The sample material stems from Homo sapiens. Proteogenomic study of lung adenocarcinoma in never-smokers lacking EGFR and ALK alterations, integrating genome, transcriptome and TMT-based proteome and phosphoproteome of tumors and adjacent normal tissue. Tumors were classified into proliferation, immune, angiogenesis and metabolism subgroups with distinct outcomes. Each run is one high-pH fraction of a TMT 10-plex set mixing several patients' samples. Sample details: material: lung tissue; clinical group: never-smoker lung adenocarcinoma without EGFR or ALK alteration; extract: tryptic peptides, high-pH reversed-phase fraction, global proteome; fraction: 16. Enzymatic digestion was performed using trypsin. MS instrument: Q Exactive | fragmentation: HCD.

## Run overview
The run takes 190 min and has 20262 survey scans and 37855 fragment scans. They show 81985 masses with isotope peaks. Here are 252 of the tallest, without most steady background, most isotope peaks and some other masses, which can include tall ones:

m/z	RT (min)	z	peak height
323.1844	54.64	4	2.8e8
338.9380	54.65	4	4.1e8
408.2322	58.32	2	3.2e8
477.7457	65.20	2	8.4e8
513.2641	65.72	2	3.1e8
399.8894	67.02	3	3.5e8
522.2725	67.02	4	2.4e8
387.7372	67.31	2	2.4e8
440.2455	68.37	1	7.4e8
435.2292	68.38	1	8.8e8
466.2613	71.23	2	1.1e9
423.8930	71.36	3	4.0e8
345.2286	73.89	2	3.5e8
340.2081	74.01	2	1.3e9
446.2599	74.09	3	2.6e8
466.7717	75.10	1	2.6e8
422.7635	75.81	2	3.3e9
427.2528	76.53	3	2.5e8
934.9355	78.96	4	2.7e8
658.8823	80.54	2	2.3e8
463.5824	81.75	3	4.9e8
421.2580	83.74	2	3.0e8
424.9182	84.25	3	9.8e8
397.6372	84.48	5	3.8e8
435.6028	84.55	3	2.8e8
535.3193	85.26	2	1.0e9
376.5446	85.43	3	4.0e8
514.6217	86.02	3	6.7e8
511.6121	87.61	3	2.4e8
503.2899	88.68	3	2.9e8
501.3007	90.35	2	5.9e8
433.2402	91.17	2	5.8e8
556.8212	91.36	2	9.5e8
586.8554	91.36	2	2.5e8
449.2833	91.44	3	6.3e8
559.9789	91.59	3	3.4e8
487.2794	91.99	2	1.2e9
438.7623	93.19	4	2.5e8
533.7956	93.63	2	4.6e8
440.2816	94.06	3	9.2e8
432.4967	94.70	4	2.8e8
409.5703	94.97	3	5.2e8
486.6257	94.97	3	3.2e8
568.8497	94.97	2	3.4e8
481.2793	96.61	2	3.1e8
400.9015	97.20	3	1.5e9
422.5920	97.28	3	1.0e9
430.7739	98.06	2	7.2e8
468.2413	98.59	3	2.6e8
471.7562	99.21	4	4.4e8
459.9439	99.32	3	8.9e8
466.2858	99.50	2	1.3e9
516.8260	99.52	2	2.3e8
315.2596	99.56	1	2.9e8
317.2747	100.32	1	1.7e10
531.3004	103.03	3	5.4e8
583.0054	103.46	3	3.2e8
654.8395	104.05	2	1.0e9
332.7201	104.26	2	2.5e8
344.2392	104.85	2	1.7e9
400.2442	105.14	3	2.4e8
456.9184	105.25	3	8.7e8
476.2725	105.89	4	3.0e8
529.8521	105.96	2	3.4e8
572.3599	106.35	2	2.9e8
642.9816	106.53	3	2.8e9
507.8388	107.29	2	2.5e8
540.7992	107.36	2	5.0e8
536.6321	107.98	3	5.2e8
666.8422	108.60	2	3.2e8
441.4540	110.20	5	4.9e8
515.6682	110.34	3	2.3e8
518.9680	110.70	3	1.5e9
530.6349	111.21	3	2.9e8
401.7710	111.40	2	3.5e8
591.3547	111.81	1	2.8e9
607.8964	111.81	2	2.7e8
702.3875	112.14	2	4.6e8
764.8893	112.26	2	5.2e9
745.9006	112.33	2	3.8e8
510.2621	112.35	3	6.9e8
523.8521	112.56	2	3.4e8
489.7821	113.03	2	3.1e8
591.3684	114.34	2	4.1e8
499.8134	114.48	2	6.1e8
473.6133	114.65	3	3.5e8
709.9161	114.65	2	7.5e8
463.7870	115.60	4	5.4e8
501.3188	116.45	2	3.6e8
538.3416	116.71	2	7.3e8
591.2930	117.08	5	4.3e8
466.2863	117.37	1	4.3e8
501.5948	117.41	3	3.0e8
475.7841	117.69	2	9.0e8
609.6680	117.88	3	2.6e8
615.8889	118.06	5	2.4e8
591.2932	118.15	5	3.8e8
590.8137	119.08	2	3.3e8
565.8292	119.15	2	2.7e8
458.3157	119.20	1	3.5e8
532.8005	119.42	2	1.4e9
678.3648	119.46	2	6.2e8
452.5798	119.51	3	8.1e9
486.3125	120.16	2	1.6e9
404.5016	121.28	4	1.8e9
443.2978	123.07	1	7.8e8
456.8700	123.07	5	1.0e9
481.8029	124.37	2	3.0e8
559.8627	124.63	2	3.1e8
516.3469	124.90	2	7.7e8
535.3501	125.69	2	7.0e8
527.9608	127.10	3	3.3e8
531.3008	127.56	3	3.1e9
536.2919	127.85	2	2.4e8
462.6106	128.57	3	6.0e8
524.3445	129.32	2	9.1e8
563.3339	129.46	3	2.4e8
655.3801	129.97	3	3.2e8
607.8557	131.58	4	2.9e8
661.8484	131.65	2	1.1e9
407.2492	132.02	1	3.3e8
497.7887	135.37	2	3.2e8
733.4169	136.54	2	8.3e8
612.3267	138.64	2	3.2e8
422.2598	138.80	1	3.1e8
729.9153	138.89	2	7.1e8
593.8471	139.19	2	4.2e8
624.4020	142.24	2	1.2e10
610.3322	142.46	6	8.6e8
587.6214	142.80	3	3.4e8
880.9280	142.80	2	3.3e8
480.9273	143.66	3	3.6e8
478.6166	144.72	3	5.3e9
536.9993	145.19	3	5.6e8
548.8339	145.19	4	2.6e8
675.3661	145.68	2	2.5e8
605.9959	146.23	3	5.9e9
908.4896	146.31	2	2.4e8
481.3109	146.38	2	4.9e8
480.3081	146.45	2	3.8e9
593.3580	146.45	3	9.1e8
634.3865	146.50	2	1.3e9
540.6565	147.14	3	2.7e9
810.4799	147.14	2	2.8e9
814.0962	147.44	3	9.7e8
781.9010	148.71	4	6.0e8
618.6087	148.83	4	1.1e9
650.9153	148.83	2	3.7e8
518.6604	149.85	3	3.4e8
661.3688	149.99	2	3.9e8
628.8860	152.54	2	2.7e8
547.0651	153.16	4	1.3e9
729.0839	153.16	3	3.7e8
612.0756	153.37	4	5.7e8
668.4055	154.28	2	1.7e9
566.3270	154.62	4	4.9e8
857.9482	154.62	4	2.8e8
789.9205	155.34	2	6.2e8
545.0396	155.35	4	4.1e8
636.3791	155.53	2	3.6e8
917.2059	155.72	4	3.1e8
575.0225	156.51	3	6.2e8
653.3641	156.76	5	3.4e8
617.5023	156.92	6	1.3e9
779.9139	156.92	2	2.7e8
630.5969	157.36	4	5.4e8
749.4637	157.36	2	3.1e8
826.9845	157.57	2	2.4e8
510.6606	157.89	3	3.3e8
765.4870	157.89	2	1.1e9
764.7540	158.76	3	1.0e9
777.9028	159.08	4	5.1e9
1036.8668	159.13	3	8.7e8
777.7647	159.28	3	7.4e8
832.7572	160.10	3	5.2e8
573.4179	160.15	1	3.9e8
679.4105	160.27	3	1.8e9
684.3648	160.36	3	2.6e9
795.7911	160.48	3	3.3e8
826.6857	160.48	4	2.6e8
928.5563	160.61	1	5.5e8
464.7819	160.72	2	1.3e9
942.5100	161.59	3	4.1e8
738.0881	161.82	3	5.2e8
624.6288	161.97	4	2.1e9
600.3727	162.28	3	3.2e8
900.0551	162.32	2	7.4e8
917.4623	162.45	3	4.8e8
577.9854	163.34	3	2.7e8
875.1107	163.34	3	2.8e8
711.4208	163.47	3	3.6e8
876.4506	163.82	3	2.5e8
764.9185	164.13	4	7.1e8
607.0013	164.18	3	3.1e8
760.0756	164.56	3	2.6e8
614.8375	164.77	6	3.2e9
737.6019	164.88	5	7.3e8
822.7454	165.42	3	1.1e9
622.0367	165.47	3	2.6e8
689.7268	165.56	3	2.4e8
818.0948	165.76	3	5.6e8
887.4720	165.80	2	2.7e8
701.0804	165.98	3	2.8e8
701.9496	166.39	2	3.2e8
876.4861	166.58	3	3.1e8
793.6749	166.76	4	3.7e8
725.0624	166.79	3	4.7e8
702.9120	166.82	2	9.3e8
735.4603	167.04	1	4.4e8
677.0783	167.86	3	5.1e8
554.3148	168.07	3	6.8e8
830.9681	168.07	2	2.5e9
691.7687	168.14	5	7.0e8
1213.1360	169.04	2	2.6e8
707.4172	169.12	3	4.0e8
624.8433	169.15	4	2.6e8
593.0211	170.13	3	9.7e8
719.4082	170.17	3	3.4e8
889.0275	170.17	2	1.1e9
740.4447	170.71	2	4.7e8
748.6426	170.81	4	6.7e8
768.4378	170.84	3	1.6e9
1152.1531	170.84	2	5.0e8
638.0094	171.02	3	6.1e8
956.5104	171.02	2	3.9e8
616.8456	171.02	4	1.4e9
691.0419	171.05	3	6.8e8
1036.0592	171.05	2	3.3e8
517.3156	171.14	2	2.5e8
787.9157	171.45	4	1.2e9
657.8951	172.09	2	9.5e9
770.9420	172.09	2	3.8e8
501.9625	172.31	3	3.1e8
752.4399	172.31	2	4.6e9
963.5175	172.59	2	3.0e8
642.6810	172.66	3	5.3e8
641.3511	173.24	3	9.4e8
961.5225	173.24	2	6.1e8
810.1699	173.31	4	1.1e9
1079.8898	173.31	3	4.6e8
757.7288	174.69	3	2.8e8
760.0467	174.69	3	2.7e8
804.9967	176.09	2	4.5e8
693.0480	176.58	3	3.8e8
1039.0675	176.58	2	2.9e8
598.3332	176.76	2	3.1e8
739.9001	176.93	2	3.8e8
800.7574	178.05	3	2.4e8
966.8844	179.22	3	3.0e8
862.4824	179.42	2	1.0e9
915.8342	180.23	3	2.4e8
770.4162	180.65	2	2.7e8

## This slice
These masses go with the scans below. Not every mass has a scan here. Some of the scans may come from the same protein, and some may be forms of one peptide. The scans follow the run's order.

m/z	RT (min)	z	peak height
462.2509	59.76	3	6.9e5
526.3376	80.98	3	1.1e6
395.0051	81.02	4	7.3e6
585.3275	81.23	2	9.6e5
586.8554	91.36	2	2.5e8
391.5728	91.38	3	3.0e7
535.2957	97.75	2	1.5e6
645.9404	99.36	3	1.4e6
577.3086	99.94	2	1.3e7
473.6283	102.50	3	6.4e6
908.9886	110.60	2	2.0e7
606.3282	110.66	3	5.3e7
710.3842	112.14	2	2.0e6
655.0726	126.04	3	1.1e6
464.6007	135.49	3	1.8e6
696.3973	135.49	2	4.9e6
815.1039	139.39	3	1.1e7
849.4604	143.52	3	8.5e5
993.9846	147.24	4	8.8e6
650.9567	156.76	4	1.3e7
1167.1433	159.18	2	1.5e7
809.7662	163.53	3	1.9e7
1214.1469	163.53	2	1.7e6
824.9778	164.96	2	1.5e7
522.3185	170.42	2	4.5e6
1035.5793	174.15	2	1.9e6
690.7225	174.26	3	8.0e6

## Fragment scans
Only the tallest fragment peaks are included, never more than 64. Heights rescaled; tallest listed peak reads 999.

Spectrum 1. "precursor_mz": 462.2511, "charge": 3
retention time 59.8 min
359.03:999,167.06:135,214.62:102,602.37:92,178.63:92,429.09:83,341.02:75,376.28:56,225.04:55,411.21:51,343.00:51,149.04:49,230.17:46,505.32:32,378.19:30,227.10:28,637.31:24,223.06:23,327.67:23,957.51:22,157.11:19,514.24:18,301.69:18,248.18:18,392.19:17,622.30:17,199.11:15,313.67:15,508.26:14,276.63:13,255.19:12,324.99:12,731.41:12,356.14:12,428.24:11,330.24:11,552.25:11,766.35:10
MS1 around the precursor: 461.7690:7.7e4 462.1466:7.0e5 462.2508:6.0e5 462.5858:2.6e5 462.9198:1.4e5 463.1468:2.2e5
Peptide: RRDPEEPEK[TMT6plex] [99%]
Annotated peaks: 214.62 is b(3)(2+), 602.37 is y(3), 376.28 is y(1), 411.21 is b(3)-NH3, 230.17 is whole tag, 505.32 is y(2), 637.31 is b(5)-NH3, 327.67 is b(5)(2+), 957.51 is y(6), 157.11 is b(2)(2+), 301.69 is y(3)(2+), 392.19 is b(6)(2+), 508.26 is b(4)-NH3, 731.41 is y(4), 356.14 is internal PEE, 428.24 is b(3), 766.35 is b(6)-NH3

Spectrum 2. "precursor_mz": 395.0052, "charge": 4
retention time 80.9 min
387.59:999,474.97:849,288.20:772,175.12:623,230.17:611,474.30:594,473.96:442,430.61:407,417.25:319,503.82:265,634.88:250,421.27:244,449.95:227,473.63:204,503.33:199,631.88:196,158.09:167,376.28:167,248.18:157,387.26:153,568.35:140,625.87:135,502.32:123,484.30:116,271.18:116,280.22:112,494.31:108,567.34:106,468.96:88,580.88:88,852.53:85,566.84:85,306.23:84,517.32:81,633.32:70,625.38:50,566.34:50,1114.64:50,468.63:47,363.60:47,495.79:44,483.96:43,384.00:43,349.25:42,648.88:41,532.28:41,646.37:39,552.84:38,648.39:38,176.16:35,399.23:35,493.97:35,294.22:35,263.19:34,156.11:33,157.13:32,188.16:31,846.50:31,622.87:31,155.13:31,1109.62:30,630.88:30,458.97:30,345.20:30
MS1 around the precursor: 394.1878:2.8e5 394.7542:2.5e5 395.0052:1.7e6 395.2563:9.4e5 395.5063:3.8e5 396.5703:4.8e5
Peptide: [TMT6plex]-K[TMT6plex]K[TMT6plex]TDELR [99%]
Annotated peaks: 387.59 is b(4)(3+), 288.20 is y(2), 175.12 is y(1), 230.17 is whole tag, 430.61 is b(5)(3+), 417.25 is y(3), 158.09 is y(1)-NH3, 271.18 is y(2)-NH3, 580.88 is b(4)(2+), 633.32 is y(5), 495.79 is y(6)(2+), 349.25 is b(3)(3+), 532.28 is y(4), 399.23 is y(3)-H2O, 294.22 is b(1)(2+)

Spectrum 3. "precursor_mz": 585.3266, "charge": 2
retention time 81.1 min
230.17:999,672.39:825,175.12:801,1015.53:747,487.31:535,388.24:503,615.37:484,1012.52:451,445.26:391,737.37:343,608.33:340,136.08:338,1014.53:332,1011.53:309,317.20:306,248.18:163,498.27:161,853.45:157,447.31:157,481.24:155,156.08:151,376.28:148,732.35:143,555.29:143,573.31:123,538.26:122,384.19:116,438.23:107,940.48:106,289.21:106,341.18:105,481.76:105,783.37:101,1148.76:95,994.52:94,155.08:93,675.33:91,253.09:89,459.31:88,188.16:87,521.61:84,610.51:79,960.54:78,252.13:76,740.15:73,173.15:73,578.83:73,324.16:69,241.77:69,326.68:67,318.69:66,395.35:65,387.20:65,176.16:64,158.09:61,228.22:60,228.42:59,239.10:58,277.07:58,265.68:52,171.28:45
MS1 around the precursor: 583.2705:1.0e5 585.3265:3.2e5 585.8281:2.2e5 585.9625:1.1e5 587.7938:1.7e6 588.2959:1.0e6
Peptide: [TMT6plex]-SAVQGPPER [99%]
Annotated peaks: 230.17 is whole tag, 672.39 is b(5), 175.12 is y(1), 487.31 is b(3), 388.24 is b(2), 615.37 is b(4), 317.20 is b(1), 498.27 is y(4), 853.45 is y(8), 481.24 is y(4)-NH3, 555.29 is y(5), 538.26 is y(5)-NH3, 384.19 is y(3)-NH3, 289.21 is a(1), 459.31 is a(3), 252.13 is internal GPP, 324.16 is internal PPE, 158.09 is y(1)-NH3

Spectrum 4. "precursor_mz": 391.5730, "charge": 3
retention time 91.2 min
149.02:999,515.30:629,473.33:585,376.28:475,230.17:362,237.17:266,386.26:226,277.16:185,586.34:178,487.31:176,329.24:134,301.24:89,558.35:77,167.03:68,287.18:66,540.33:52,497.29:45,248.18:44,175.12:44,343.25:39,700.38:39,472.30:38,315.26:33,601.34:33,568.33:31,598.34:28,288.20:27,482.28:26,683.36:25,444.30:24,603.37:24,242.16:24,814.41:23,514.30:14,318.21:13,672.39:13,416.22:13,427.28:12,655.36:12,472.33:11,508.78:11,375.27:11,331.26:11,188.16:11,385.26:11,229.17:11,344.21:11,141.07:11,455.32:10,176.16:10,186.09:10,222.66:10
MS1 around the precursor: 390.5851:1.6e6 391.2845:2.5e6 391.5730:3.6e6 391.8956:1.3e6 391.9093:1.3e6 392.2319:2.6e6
Peptide: [TMT6plex]-VGEANPK[TMT6plex] [98%]
Annotated peaks: 515.30 is b(3), 473.33 is y(2), 376.28 is y(1), 230.17 is whole tag, 237.17 is y(2)(2+), 386.26 is b(2), 586.34 is b(4), 487.31 is a(3), 329.24 is b(1), 301.24 is a(1), 558.35 is a(4), 497.29 is b(3)-H2O, 700.38 is b(5), 568.33 is b(4)-H2O, 683.36 is b(5)-NH3, 672.39 is a(5), 455.32 is y(2)-H2O, 186.09 is internal AN

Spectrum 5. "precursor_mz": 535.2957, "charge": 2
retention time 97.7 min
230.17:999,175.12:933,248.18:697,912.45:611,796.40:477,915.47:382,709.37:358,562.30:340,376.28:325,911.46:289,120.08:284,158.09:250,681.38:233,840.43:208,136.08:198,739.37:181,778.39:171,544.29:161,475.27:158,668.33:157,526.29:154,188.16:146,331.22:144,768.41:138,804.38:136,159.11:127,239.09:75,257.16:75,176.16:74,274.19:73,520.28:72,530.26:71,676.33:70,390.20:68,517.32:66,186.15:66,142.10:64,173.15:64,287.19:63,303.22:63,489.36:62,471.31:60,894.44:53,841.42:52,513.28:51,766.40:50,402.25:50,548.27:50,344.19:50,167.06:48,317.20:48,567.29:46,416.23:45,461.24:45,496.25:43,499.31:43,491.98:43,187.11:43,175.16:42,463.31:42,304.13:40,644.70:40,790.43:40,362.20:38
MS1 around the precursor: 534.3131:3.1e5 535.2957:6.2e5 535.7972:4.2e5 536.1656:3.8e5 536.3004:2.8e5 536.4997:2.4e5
Peptide: [TMT6plex]-TGSSFSVR [99%]
Annotated peaks: 230.17 is whole tag, 175.12 is y(1), 796.40 is b(6), 709.37 is b(5), 562.30 is b(4), 120.08 is Imm-F, 158.09 is y(1)-NH3, 681.38 is a(5), 739.37 is y(7), 778.39 is b(6)-H2O, 544.29 is b(4)-H2O, 475.27 is b(3), 526.29 is p-H2O(2+), 331.22 is b(1), 768.41 is a(6), 257.16 is y(2)-NH3, 274.19 is y(2), 303.22 is a(1), 344.19 is y(3)-NH3

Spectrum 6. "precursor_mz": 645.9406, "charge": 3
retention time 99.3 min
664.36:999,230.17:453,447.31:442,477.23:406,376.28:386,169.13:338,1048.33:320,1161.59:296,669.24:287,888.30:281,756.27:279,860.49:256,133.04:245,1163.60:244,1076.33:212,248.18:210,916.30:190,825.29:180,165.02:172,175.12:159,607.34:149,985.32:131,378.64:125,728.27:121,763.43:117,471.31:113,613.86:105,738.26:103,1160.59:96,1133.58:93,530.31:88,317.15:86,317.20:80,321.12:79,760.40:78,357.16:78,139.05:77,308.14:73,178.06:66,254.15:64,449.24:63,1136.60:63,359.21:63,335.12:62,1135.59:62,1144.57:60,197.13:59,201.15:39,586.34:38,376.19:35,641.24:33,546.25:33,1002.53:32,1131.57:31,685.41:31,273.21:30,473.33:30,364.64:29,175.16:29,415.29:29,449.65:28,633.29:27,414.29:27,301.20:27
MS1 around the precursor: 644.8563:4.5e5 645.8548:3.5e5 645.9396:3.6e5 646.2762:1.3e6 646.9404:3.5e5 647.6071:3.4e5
Peptide: [TMT6plex]-SC[Carbamidomethyl]C[Carbamidomethyl]SC[Carbamidomethyl]C[Carbamidomethyl]PMGC[Carbamidomethyl]AK[TMT6plex] [98%]
Annotated peaks: 664.36 is y(4), 230.17 is whole tag, 447.31 is y(2), 477.23 is b(2), 376.28 is y(1), 133.04 is Imm-C(cam), 607.34 is y(3), 317.20 is b(1), 449.24 is a(2)

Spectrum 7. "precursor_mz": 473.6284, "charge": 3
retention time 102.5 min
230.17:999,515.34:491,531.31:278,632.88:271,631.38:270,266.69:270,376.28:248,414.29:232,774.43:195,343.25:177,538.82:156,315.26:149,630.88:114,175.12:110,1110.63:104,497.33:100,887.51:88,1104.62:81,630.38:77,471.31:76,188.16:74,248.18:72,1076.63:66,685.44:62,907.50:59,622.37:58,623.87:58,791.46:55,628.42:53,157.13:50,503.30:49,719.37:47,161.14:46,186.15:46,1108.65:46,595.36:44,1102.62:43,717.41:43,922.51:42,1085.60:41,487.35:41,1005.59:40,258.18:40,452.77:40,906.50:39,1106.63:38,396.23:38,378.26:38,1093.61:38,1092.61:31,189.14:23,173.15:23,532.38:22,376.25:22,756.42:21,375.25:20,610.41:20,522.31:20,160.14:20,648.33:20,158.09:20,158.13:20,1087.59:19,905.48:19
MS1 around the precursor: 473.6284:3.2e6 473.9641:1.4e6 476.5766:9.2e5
Peptide: [TMT6plex]-IATIGSDRK[TMT6plex] [99%]
Annotated peaks: 230.17 is whole tag, 515.34 is b(3), 266.69 is y(2)(2+), 376.28 is y(1), 414.29 is b(2), 774.43 is y(5)-NH3, 343.25 is b(1), 538.82 is y(8)(2+), 315.26 is a(1), 497.33 is b(3)-H2O, 887.51 is b(7), 630.38 is y(3)-NH3, 1076.63 is y(8), 685.44 is b(5), 791.46 is y(5), 628.42 is b(4), 503.30 is y(7)(2+), 717.41 is y(4)-NH3, 487.35 is a(3), 1005.59 is y(7), 258.18 is y(2)-NH3(2+), 452.77 is y(6)(2+), 396.23 is y(5)(2+), 532.38 is y(2), 610.41 is b(4)-H2O, 522.31 is b(8)(2+)

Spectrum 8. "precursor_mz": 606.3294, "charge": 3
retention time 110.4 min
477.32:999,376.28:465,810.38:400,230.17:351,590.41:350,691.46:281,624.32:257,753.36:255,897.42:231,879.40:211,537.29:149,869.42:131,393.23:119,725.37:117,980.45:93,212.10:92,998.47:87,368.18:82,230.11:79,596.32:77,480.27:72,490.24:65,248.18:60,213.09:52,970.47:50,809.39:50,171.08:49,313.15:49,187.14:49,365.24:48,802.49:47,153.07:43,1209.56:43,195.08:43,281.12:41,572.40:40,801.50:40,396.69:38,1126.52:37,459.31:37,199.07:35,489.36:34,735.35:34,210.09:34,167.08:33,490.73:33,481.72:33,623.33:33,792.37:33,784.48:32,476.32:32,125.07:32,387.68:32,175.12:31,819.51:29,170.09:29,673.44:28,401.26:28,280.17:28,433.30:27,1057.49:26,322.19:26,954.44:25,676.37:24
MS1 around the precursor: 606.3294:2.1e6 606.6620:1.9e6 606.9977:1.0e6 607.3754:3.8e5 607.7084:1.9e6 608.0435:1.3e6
Peptide: [TMT6plex]-YSGSEGSTQTLTK[TMT6plex] [99%]
Annotated peaks: 477.32 is y(2), 376.28 is y(1), 810.38 is b(6), 230.17 is whole tag, 590.41 is y(3), 691.46 is y(4), 624.32 is b(4), 753.36 is b(5), 897.42 is b(7), 879.40 is b(7)-H2O, 537.29 is b(3), 869.42 is a(7), 393.23 is b(1), 725.37 is a(5), 980.45 is b(8)-H2O, 212.10 is internal TQ-H2O, 998.47 is b(8), 230.11 is internal TQ, 596.32 is a(4), 480.27 is b(2), 970.47 is a(8), 365.24 is a(1), 802.49 is y(5)-NH3, 1209.56 is b(10)-H2O, 572.40 is y(3)-H2O, 801.50 is y(5)-H2O, 1126.52 is b(9), 459.31 is y(2)-H2O, 735.35 is b(5)-H2O, 792.37 is b(6)-H2O, 819.51 is y(5), 673.44 is y(4)-H2O, 401.26 is y(5)-H2O(2+)

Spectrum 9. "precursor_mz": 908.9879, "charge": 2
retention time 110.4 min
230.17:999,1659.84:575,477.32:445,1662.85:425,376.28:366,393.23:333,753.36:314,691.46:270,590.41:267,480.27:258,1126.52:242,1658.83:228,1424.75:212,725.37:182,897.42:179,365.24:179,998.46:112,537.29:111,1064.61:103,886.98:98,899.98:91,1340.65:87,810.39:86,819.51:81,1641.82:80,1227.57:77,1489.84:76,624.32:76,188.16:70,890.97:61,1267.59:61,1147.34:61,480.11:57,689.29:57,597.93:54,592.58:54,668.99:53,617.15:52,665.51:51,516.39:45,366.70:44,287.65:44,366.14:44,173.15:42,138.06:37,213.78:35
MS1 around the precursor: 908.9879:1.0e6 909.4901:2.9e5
The same neutral mass as scan 8, in a different charge state and at about the same time. The peaks in common include scan 8's b(7), b(8), b(9), y(1), y(2), y(3), y(4) and y(5).
Peptide: [TMT6plex]-YSGSEGSTQTLTK[TMT6plex] [99%]
Annotated peaks: 230.17 is whole tag, 477.32 is y(2), 376.28 is y(1), 393.23 is b(1), 753.36 is b(5), 691.46 is y(4), 590.41 is y(3), 480.27 is b(2), 1126.52 is b(9), 1424.75 is y(12), 725.37 is a(5), 897.42 is b(7), 365.24 is a(1), 998.46 is b(8), 537.29 is b(3), 1064.61 is y(8), 899.98 is p-H2O(2+), 1340.65 is b(11), 810.39 is b(6), 819.51 is y(5), 1227.57 is b(10), 624.32 is b(4)

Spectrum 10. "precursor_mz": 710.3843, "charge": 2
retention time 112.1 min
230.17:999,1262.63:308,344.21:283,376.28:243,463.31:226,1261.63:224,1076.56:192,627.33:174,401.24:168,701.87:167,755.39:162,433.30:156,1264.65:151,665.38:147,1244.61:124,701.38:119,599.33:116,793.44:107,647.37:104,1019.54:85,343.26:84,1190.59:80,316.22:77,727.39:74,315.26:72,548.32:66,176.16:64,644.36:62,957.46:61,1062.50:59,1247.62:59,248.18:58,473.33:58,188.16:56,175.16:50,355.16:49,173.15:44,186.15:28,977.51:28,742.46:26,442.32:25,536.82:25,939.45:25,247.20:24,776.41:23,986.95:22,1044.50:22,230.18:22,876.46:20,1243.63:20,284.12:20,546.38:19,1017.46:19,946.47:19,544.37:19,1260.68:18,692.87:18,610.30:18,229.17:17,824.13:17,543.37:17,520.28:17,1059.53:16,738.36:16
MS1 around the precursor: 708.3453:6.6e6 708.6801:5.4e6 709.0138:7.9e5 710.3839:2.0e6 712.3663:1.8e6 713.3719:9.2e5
Peptide: [TMT6plex]-NGPEQW[Oxidation]SK[TMT6plex] [90%]
Annotated peaks: 230.17 is whole tag, 344.21 is b(1), 376.28 is y(1), 463.31 is y(2), 1076.56 is y(7), 627.33 is b(4), 401.24 is b(2), 701.87 is p-NH3(2+), 755.39 is b(5), 665.38 is y(3), 701.38 is p-H2O(2+), 599.33 is a(4), 793.44 is y(4), 647.37 is y(3)-H2O, 1019.54 is y(6), 316.22 is a(1), 727.39 is a(5), 957.46 is b(6), 355.16 is internal PEQ, 939.45 is b(6)-H2O, 776.41 is y(4)-NH3, 1044.50 is b(7), 284.12 is internal GPE, 610.30 is b(4)-NH3, 1059.53 is y(7)-NH3, 738.36 is b(5)-NH3

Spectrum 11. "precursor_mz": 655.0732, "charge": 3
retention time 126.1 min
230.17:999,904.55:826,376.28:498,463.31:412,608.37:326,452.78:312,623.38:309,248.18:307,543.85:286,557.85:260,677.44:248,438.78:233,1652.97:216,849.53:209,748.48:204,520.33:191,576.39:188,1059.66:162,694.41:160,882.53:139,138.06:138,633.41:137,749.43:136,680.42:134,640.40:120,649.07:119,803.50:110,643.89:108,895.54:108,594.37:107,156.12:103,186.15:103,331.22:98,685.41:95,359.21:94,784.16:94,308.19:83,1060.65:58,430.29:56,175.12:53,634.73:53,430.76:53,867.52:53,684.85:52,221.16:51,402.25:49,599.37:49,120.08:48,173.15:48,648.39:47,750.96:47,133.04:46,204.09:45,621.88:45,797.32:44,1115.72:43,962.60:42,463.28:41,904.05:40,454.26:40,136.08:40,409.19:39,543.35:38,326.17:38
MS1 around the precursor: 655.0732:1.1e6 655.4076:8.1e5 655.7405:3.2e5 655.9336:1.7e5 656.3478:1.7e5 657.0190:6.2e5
Peptide: [TMT6plex]-ESK[TMT6plex]TPLTATLSK[TMT6plex] [99%]
Annotated peaks: 230.17 is whole tag, 904.55 is b(4), 376.28 is y(1), 463.31 is y(2), 608.37 is b(7)(2+), 452.78 is b(4)(2+), 557.85 is b(6)(2+), 677.44 is y(4), 849.53 is y(6), 748.48 is y(5), 576.39 is y(3), 1059.66 is y(8), 694.41 is b(9)(2+), 649.07 is p-H2O(3+), 803.50 is b(3), 643.89 is b(8)(2+), 331.22 is a(1), 685.41 is b(9)-H2O(2+), 359.21 is b(1), 402.25 is b(3)(2+), 599.37 is b(7)-H2O(2+), 750.96 is b(10)(2+), 962.60 is y(7)

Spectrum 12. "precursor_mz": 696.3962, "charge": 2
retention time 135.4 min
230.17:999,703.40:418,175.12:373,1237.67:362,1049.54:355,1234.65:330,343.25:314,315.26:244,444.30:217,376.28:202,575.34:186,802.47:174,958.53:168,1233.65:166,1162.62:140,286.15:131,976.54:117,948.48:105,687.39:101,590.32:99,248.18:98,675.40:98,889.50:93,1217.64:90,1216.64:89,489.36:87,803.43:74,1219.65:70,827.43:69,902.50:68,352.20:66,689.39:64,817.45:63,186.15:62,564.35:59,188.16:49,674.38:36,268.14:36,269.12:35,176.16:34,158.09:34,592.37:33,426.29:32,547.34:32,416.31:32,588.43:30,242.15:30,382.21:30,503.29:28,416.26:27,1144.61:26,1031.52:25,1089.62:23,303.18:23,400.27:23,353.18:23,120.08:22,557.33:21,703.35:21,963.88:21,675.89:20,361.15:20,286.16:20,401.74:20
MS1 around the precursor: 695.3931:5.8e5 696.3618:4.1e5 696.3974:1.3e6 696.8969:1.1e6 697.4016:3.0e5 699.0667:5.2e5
Peptide: [TMT6plex]-LTMQVSSLQR [99%]
Annotated peaks: 230.17 is whole tag, 703.40 is b(4), 175.12 is y(1), 1049.54 is y(9), 343.25 is b(1), 315.26 is a(1), 444.30 is b(2), 575.34 is b(3), 802.47 is b(5), 958.53 is b(7)-H2O, 286.15 is y(2)-NH3, 976.54 is b(7), 687.39 is p-H2O(2+), 590.32 is y(5), 675.40 is a(4), 889.50 is b(6), 689.39 is y(6), 817.45 is y(7), 158.09 is y(1)-NH3, 426.29 is b(2)-H2O, 547.34 is a(3), 416.31 is a(2), 242.15 is internal LQ, 503.29 is y(4), 416.26 is y(3), 1089.62 is b(8), 303.18 is y(2), 557.33 is b(3)-H2O, 361.15 is internal TMQ

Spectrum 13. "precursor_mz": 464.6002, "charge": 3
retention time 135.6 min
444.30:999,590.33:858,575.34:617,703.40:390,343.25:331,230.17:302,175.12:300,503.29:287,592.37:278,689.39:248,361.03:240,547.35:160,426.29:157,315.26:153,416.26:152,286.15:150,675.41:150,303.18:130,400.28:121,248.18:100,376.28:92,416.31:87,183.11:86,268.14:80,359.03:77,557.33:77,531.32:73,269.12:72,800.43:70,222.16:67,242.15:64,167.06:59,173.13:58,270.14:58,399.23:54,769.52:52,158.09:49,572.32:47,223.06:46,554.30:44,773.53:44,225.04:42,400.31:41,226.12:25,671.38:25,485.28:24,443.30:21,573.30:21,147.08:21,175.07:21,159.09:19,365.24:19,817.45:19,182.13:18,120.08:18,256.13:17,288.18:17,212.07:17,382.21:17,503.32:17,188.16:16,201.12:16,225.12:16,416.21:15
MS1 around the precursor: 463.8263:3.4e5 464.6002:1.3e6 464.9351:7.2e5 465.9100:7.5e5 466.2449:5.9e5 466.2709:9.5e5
The same neutral mass as scan 12, in a different charge state and at about the same time. Shared peaks include that scan's b(4), y(1), y(2), y(3), y(4), y(5), y(6) and y(7).
Peptide: [TMT6plex]-LTMQVSSLQR [99%]
Annotated peaks: 444.30 is b(2), 590.33 is y(5), 575.34 is b(3), 703.40 is b(4), 343.25 is b(1), 230.17 is whole tag, 175.12 is y(1), 503.29 is y(4), 689.39 is y(6), 547.35 is a(3), 426.29 is b(2)-H2O, 315.26 is a(1), 416.26 is y(3), 286.15 is y(2)-NH3, 675.41 is a(4), 303.18 is y(2), 416.31 is a(2), 183.11 is internal SL-H2O, 557.33 is b(3)-H2O, 800.43 is y(7)-NH3, 242.15 is internal LQ, 173.13 is internal SL-CO, 399.23 is y(3)-NH3, 158.09 is y(1)-NH3, 572.32 is y(5)-H2O, 671.38 is y(6)-H2O, 485.28 is y(4)-H2O, 573.30 is y(5)-NH3, 147.08 is internal SS-CO, 175.07 is internal SS, 817.45 is y(7), 201.12 is internal SL, 416.21 is internal SSLQ

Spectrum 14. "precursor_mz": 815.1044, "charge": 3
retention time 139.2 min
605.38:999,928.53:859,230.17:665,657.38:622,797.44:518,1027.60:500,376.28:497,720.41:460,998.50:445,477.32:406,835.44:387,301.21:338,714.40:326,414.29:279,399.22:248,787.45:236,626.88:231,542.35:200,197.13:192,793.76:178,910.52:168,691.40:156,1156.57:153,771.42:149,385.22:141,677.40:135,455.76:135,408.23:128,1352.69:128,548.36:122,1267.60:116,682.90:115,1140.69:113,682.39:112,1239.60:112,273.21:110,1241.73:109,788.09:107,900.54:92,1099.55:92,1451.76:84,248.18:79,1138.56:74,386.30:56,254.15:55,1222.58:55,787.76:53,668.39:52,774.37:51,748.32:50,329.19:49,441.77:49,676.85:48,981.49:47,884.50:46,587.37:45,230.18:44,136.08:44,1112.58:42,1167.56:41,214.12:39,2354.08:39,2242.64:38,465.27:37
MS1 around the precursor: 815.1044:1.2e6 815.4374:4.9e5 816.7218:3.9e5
Peptide: [TMT6plex]-AIQDGTIVLM[Oxidation]GTYDDGATK[TMT6plex] [90%]
Annotated peaks: 605.38 is y(4), 928.53 is b(7), 230.17 is whole tag, 657.38 is b(4), 797.44 is b(6)-H2O, 1027.60 is b(8), 376.28 is y(1), 720.41 is y(5), 998.50 is y(7), 477.32 is y(2), 835.44 is y(6), 301.21 is b(1), 714.40 is b(5), 414.29 is b(2), 542.35 is b(3), 793.76 is p-CH4SO(3+), 910.52 is b(7)-H2O, 1156.57 is y(9), 1352.69 is y(11)-CH4SO, 548.36 is y(3), 1140.69 is b(9), 1239.60 is y(10)-CH4SO, 273.21 is a(1), 900.54 is a(7), 1099.55 is y(8), 1451.76 is y(12)-CH4SO, 1138.56 is y(9)-H2O, 386.30 is a(2), 587.37 is y(4)-H2O, 136.08 is Imm-Y

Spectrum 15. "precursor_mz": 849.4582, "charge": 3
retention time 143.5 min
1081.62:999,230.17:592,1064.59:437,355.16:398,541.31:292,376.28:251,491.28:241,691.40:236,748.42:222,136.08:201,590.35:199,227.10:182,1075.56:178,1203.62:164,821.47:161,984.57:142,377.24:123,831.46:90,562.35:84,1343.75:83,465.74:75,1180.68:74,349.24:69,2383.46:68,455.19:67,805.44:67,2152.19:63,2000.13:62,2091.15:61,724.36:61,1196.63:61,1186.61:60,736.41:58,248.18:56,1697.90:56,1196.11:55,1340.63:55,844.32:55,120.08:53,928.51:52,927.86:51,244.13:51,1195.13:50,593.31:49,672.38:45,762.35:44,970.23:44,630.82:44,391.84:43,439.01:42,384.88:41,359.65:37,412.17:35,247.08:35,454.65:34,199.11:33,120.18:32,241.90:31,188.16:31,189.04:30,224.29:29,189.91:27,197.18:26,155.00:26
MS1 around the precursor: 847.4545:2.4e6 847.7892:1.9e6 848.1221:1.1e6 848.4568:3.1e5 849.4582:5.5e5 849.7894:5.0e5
Peptide: [TMT6plex]-FNVTGTPEQYVPYSTTRK[TMT6plex] [99%]
Annotated peaks: 1081.62 is y(7), 230.17 is whole tag, 1064.59 is y(7)-NH3, 355.16 is internal PEQ, 541.31 is y(7)(2+), 376.28 is y(1), 491.28 is b(2), 691.40 is b(4), 748.42 is b(5), 136.08 is Imm-Y, 590.35 is b(3), 227.10 is internal PE, 1075.56 is b(8), 1203.62 is b(9), 984.57 is y(6), 377.24 is b(1), 831.46 is b(6)-H2O, 562.35 is a(3), 1343.75 is y(9), 1180.68 is y(8), 349.24 is a(1), 736.41 is y(10)(2+), 1697.90 is y(12), 120.08 is Imm-F, 928.51 is b(7)-H2O, 672.38 is y(9)(2+), 199.11 is internal TP

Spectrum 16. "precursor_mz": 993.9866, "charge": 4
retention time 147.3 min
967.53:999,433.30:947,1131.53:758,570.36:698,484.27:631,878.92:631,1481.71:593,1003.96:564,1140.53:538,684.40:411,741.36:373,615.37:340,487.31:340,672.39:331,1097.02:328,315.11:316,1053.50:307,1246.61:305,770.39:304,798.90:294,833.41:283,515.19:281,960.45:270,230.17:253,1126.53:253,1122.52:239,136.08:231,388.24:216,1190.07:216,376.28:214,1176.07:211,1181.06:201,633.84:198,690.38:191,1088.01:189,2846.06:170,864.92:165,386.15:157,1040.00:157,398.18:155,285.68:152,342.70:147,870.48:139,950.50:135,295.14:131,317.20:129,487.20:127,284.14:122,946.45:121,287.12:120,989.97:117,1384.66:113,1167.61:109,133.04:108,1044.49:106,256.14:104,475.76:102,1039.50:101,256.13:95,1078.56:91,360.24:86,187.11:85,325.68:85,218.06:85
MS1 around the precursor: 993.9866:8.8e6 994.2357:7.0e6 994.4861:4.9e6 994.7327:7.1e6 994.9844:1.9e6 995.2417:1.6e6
Compared with scan 3, this peptide measures about 2803.28 Da heavier. Shared peaks include scan 3's b(1), b(2), b(3), b(4) and b(5).
Peptide: [TMT6plex]-SAVQGPPERDLC[Carbamidomethyl]GC[Carbamidomethyl]YSVSSVLPGC[Carbamidomethyl]AEPWNHGK[TMT6plex] [99%]
Annotated peaks: 967.53 is y(6), 433.30 is y(2), 1131.53 is b(19)-H2O(2+), 570.36 is y(3), 484.27 is y(6)(2+), 878.92 is b(14)(2+), 1481.71 is y(11), 1003.96 is b(16)(2+), 1140.53 is b(19)(2+), 684.40 is y(4), 741.36 is y(11)(2+), 615.37 is b(4), 487.31 is b(3), 672.39 is b(5), 1097.02 is b(18)(2+), 315.11 is internal PGC[Carbamidomethyl], 1053.50 is b(17)(2+), 1246.61 is b(21)(2+), 770.39 is b(12)(2+), 798.90 is b(13)(2+), 515.19 is internal PGC[Carbamidomethyl]AE, 960.45 is b(15)(2+), 230.17 is whole tag, 136.08 is Imm-Y, 388.24 is b(2), 1190.07 is b(20)(2+), 376.28 is y(1), 1181.06 is b(20)-H2O(2+), 633.84 is b(10)(2+), 690.38 is b(11)(2+), 1088.01 is b(18)-H2O(2+), 386.15 is internal PGC[Carbamidomethyl]A, 398.18 is internal PWN, 285.68 is y(3)(2+), 342.70 is y(4)(2+), 870.48 is y(5), 950.50 is y(6)-NH3, 317.20 is b(1), 284.14 is internal PW, 1384.66 is y(10), 1167.61 is y(8), 133.04 is Imm-C(cam), 1044.49 is b(17)-H2O(2+), 256.14 is internal PW-CO, 475.76 is y(6)-NH3(2+), 1078.56 is y(7)-H2O, 360.24 is a(2), 187.11 is internal SV, 218.06 is internal C[Carbamidomethyl]G

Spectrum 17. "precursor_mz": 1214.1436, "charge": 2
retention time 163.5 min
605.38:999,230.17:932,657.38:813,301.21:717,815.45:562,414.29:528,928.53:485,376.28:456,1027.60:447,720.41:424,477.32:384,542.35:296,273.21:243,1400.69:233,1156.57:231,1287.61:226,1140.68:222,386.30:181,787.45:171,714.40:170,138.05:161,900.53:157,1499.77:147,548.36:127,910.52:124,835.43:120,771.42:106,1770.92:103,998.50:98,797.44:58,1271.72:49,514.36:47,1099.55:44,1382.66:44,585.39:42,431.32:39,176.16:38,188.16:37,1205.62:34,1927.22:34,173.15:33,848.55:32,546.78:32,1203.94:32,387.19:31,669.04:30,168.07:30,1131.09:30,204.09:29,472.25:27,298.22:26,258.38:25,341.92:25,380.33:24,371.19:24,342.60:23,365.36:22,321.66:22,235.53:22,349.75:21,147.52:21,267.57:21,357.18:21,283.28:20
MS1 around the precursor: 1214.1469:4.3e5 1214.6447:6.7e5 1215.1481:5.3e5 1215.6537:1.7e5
Against scan 14, this peptide measures about 16.02 Da lighter. Shared peaks include scan 14's y(2), y(3), y(4), y(5), y(6), y(7), y(8) and y(9).
Peptide: [TMT6plex]-AIQDGTIVLMGTYDDGATK[TMT6plex] [99%]
Annotated peaks: 605.38 is y(4), 230.17 is whole tag, 657.38 is b(4), 301.21 is b(1), 815.45 is b(6), 414.29 is b(2), 928.53 is b(7), 376.28 is y(1), 1027.60 is b(8), 720.41 is y(5), 477.32 is y(2), 542.35 is b(3), 273.21 is a(1), 1400.69 is y(11), 1156.57 is y(9), 1287.61 is y(10), 1140.68 is b(9), 386.30 is a(2), 787.45 is a(6), 714.40 is b(5), 900.53 is a(7), 1499.77 is y(12), 548.36 is y(3), 910.52 is b(7)-H2O, 835.43 is y(6), 1770.92 is y(15), 998.50 is y(7), 797.44 is b(6)-H2O, 1271.72 is b(10), 514.36 is a(3), 1099.55 is y(8), 387.19 is internal DGTI

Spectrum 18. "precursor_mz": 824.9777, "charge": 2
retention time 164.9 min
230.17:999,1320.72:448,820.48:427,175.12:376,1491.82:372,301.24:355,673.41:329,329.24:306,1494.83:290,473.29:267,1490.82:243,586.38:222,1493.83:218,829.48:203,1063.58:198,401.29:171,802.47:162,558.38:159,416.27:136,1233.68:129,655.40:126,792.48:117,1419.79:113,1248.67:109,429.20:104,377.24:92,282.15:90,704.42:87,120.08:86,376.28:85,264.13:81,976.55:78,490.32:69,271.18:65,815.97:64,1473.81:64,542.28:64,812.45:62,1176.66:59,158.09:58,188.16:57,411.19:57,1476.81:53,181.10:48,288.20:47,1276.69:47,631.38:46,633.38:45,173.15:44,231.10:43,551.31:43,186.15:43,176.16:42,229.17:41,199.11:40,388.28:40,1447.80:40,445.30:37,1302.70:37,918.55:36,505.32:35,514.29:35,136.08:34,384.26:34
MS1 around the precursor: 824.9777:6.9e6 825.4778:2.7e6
Peptide: [TMT6plex]-VSGISFPTTELLR [99%]
Annotated peaks: 230.17 is whole tag, 1320.72 is y(12), 820.48 is b(6), 175.12 is y(1), 301.24 is a(1), 673.41 is b(5), 329.24 is b(1), 473.29 is b(3), 586.38 is b(4), 829.48 is y(7), 1063.58 is y(9), 401.29 is y(3), 802.47 is b(6)-H2O, 558.38 is a(4), 416.27 is b(2), 1233.68 is y(11), 655.40 is b(5)-H2O, 792.48 is a(6), 1248.67 is b(10), 429.20 is internal PTTE, 120.08 is Imm-F, 976.55 is y(8), 271.18 is y(2)-NH3, 815.97 is p-H2O(2+), 812.45 is y(7)-NH3, 1176.66 is y(10), 158.09 is y(1)-NH3, 181.10 is internal PT-H2O, 288.20 is y(2), 631.38 is y(5), 231.10 is internal TE, 199.11 is internal PT, 388.28 is a(2), 445.30 is a(3), 1302.70 is y(12)-H2O, 384.26 is y(3)-NH3

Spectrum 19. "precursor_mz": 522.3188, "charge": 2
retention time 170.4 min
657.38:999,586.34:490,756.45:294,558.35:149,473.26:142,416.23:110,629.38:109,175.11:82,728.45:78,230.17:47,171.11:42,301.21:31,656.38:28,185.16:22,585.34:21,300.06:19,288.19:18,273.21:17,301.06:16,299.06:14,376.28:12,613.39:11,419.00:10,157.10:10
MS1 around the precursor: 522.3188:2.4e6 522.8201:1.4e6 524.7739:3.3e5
Peptide: [TMT6plex]-ADGLAVIGV [99%]
Annotated peaks: 657.38 is b(5), 586.34 is b(4), 756.45 is b(6), 558.35 is a(4), 473.26 is b(3), 416.23 is b(2), 629.38 is a(5), 175.11 is y(2), 728.45 is a(6), 230.17 is whole tag, 171.11 is internal GL, 301.21 is b(1), 288.19 is y(3), 273.21 is a(1), 157.10 is y(2)-H2O

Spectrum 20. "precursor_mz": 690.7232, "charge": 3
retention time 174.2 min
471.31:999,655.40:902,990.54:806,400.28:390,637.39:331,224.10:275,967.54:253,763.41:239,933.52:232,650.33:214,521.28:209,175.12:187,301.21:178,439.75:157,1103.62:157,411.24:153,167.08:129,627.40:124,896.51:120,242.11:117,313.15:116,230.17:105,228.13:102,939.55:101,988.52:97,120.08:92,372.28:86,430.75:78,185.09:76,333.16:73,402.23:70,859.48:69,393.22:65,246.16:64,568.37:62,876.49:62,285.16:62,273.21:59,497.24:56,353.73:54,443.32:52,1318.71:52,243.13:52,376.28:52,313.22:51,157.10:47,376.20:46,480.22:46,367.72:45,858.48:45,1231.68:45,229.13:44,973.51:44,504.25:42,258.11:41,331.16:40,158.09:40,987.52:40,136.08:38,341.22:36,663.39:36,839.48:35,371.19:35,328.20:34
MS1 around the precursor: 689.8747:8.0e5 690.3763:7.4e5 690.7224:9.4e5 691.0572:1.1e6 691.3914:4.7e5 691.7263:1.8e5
Peptide: [TMT6plex]-AVAPSPSGAIGGLLEQFAR [99%]
Annotated peaks: 471.31 is b(3), 655.40 is b(5), 990.54 is y(9), 400.28 is b(2), 637.39 is b(5)-H2O, 224.10 is internal PSG-H2O, 967.54 is b(9), 763.41 is y(6), 933.52 is y(8), 650.33 is y(5), 521.28 is y(4), 175.12 is y(1), 301.21 is b(1), 1103.62 is y(10), 167.08 is internal PS-H2O, 627.40 is a(5), 896.51 is b(8), 242.11 is internal PSG, 313.15 is internal PSGA, 230.17 is whole tag, 228.13 is internal IGG, 939.55 is a(9), 120.08 is Imm-F, 372.28 is a(2), 185.09 is internal PS, 393.22 is y(3), 246.16 is y(2), 568.37 is b(4), 876.49 is y(7), 273.21 is a(1), 497.24 is internal PSPSGA, 443.32 is a(3), 1318.71 is y(13), 243.13 is internal LE, 157.10 is internal PS-CO, 376.20 is y(3)-NH3, 858.48 is y(7)-H2O, 1231.68 is y(12), 229.13 is y(2)-NH3, 973.51 is y(9)-NH3, 504.25 is y(4)-NH3, 258.11 is internal EQ, 158.09 is y(1)-NH3, 341.22 is internal IGGL, 839.48 is b(7), 371.19 is internal LEQ

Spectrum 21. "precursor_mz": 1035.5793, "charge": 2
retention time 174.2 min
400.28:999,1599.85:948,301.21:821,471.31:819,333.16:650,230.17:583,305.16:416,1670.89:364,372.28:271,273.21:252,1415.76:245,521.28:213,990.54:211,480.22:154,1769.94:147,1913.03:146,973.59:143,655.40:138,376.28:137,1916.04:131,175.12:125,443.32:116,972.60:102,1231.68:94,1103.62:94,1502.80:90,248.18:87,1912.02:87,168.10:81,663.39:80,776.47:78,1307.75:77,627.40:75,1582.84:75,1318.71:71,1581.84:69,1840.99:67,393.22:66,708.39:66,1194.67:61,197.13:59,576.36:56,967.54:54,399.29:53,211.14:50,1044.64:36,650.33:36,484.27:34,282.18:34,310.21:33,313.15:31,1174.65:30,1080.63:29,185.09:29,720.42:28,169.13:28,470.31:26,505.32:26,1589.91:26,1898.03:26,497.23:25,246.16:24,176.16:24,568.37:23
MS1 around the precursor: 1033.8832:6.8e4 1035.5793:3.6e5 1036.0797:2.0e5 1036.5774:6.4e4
The same neutral mass as scan 20, at another charge and at about the same time. Shared peaks include that scan's y(2), y(3), y(4), y(5), y(9), y(10), y(12) and y(13).
Peptide: [TMT6plex]-AVAPSPSGAIGGLLEQFAR [99%]
Annotated peaks: 400.28 is b(2), 1599.85 is y(16), 301.21 is b(1), 471.31 is b(3), 230.17 is whole tag, 1670.89 is y(17), 372.28 is a(2), 273.21 is a(1), 1415.76 is y(14), 521.28 is y(4), 990.54 is y(9), 1769.94 is y(18), 655.40 is b(5), 175.12 is y(1), 443.32 is a(3), 1231.68 is y(12), 1103.62 is y(10), 1502.80 is y(15), 1307.75 is b(13), 627.40 is a(5), 1582.84 is y(16)-H2O 13C, 1318.71 is y(13), 1581.84 is y(16)-H2O, 393.22 is y(3), 708.39 is y(14)(2+), 1194.67 is b(12), 967.54 is b(9), 650.33 is y(5), 484.27 is internal LLEQ, 313.15 is internal PSGA, 1174.65 is y(11), 1080.63 is b(10), 185.09 is internal PS, 497.23 is internal PSPSGA, 246.16 is y(2), 568.37 is b(4)

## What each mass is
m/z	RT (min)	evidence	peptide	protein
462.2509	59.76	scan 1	RRDPEEPEK[TMT6plex]	PPWD1
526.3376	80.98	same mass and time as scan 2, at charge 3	[TMT6plex]-K[TMT6plex]K[TMT6plex]TDELR	DEK
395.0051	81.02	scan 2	[TMT6plex]-K[TMT6plex]K[TMT6plex]TDELR	DEK
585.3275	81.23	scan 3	[TMT6plex]-SAVQGPPER	IGHA1 (or a close relative)
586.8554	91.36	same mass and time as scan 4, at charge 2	[TMT6plex]-VGEANPK[TMT6plex]	CA1
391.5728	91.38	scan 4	[TMT6plex]-VGEANPK[TMT6plex]	CA1
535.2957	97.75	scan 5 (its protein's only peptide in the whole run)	[TMT6plex]-TGSSFSVR	ACOT8 (rests on one peptide)
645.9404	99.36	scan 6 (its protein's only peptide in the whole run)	[TMT6plex]-SC[Carbamidomethyl]C[Carbamidomethyl]SC[Carbamidomethyl]C[Carbamidomethyl]PMGC[Carbamidomethyl]AK[TMT6plex]	MT1L (rests on one peptide)
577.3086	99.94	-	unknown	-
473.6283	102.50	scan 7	[TMT6plex]-IATIGSDRK[TMT6plex]	PPWD1
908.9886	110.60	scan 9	[TMT6plex]-YSGSEGSTQTLTK[TMT6plex]	S100P
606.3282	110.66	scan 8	[TMT6plex]-YSGSEGSTQTLTK[TMT6plex]	S100P
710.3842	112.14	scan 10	[TMT6plex]-NGPEQW[Oxidation]SK[TMT6plex]	CA1
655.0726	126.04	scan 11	[TMT6plex]-ESK[TMT6plex]TPLTATLSK[TMT6plex]	IGHA1
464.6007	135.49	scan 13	[TMT6plex]-LTMQVSSLQR	DEK
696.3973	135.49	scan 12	[TMT6plex]-LTMQVSSLQR	DEK
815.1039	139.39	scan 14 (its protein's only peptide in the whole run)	[TMT6plex]-AIQDGTIVLM[Oxidation]GTYDDGATK[TMT6plex]	FAM3C (rests on one peptide)
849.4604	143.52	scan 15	[TMT6plex]-FNVTGTPEQYVPYSTTRK[TMT6plex]	NDUFA12
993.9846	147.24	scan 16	[TMT6plex]-SAVQGPPERDLC[Carbamidomethyl]GC[Carbamidomethyl]YSVSSVLPGC[Carbamidomethyl]AEPWNHGK[TMT6plex]	IGHA1
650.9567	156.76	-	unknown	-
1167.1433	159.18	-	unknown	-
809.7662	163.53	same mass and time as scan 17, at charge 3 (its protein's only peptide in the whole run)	[TMT6plex]-AIQDGTIVLMGTYDDGATK[TMT6plex]	FAM3C (rests on one peptide)
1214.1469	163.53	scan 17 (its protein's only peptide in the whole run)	[TMT6plex]-AIQDGTIVLMGTYDDGATK[TMT6plex]	FAM3C (rests on one peptide)
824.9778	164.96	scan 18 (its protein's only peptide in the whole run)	[TMT6plex]-VSGISFPTTELLR	TARS2 (rests on one peptide)
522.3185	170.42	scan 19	[TMT6plex]-ADGLAVIGV	CA1
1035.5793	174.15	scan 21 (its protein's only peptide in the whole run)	[TMT6plex]-AVAPSPSGAIGGLLEQFAR	MTMR14 (rests on one peptide)
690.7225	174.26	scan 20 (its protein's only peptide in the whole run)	[TMT6plex]-AVAPSPSGAIGGLLEQFAR	MTMR14 (rests on one peptide)

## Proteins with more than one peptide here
- Scans 1 and 7: 2 peptides of Peptidylprolyl isomerase domain and WD repeat-containing protein 1 (PPWD1, Q96BP3). These scans cover residues 16-24 and 295-303 of its 646 residues.
- Scans 2, 12 and 13: 2 peptides of Protein DEK (DEK, P35659). These scans cover residues 66-75 and 101-107 of its 375 residues.
- Scans 3, 11 and 16: 3 peptides of Immunoglobulin heavy constant alpha 1 (IGHA1, P01876). These scans cover residues 169-200 and 210-221 of its 398 residues. 1 of the peptides could also come from a close relative.
- Scans 4, 10 and 19: 3 peptides of Carbonic anhydrase 1 (CA1, P00915). These scans cover residues 12-19, 139-147 and 151-157 of its 261 residues.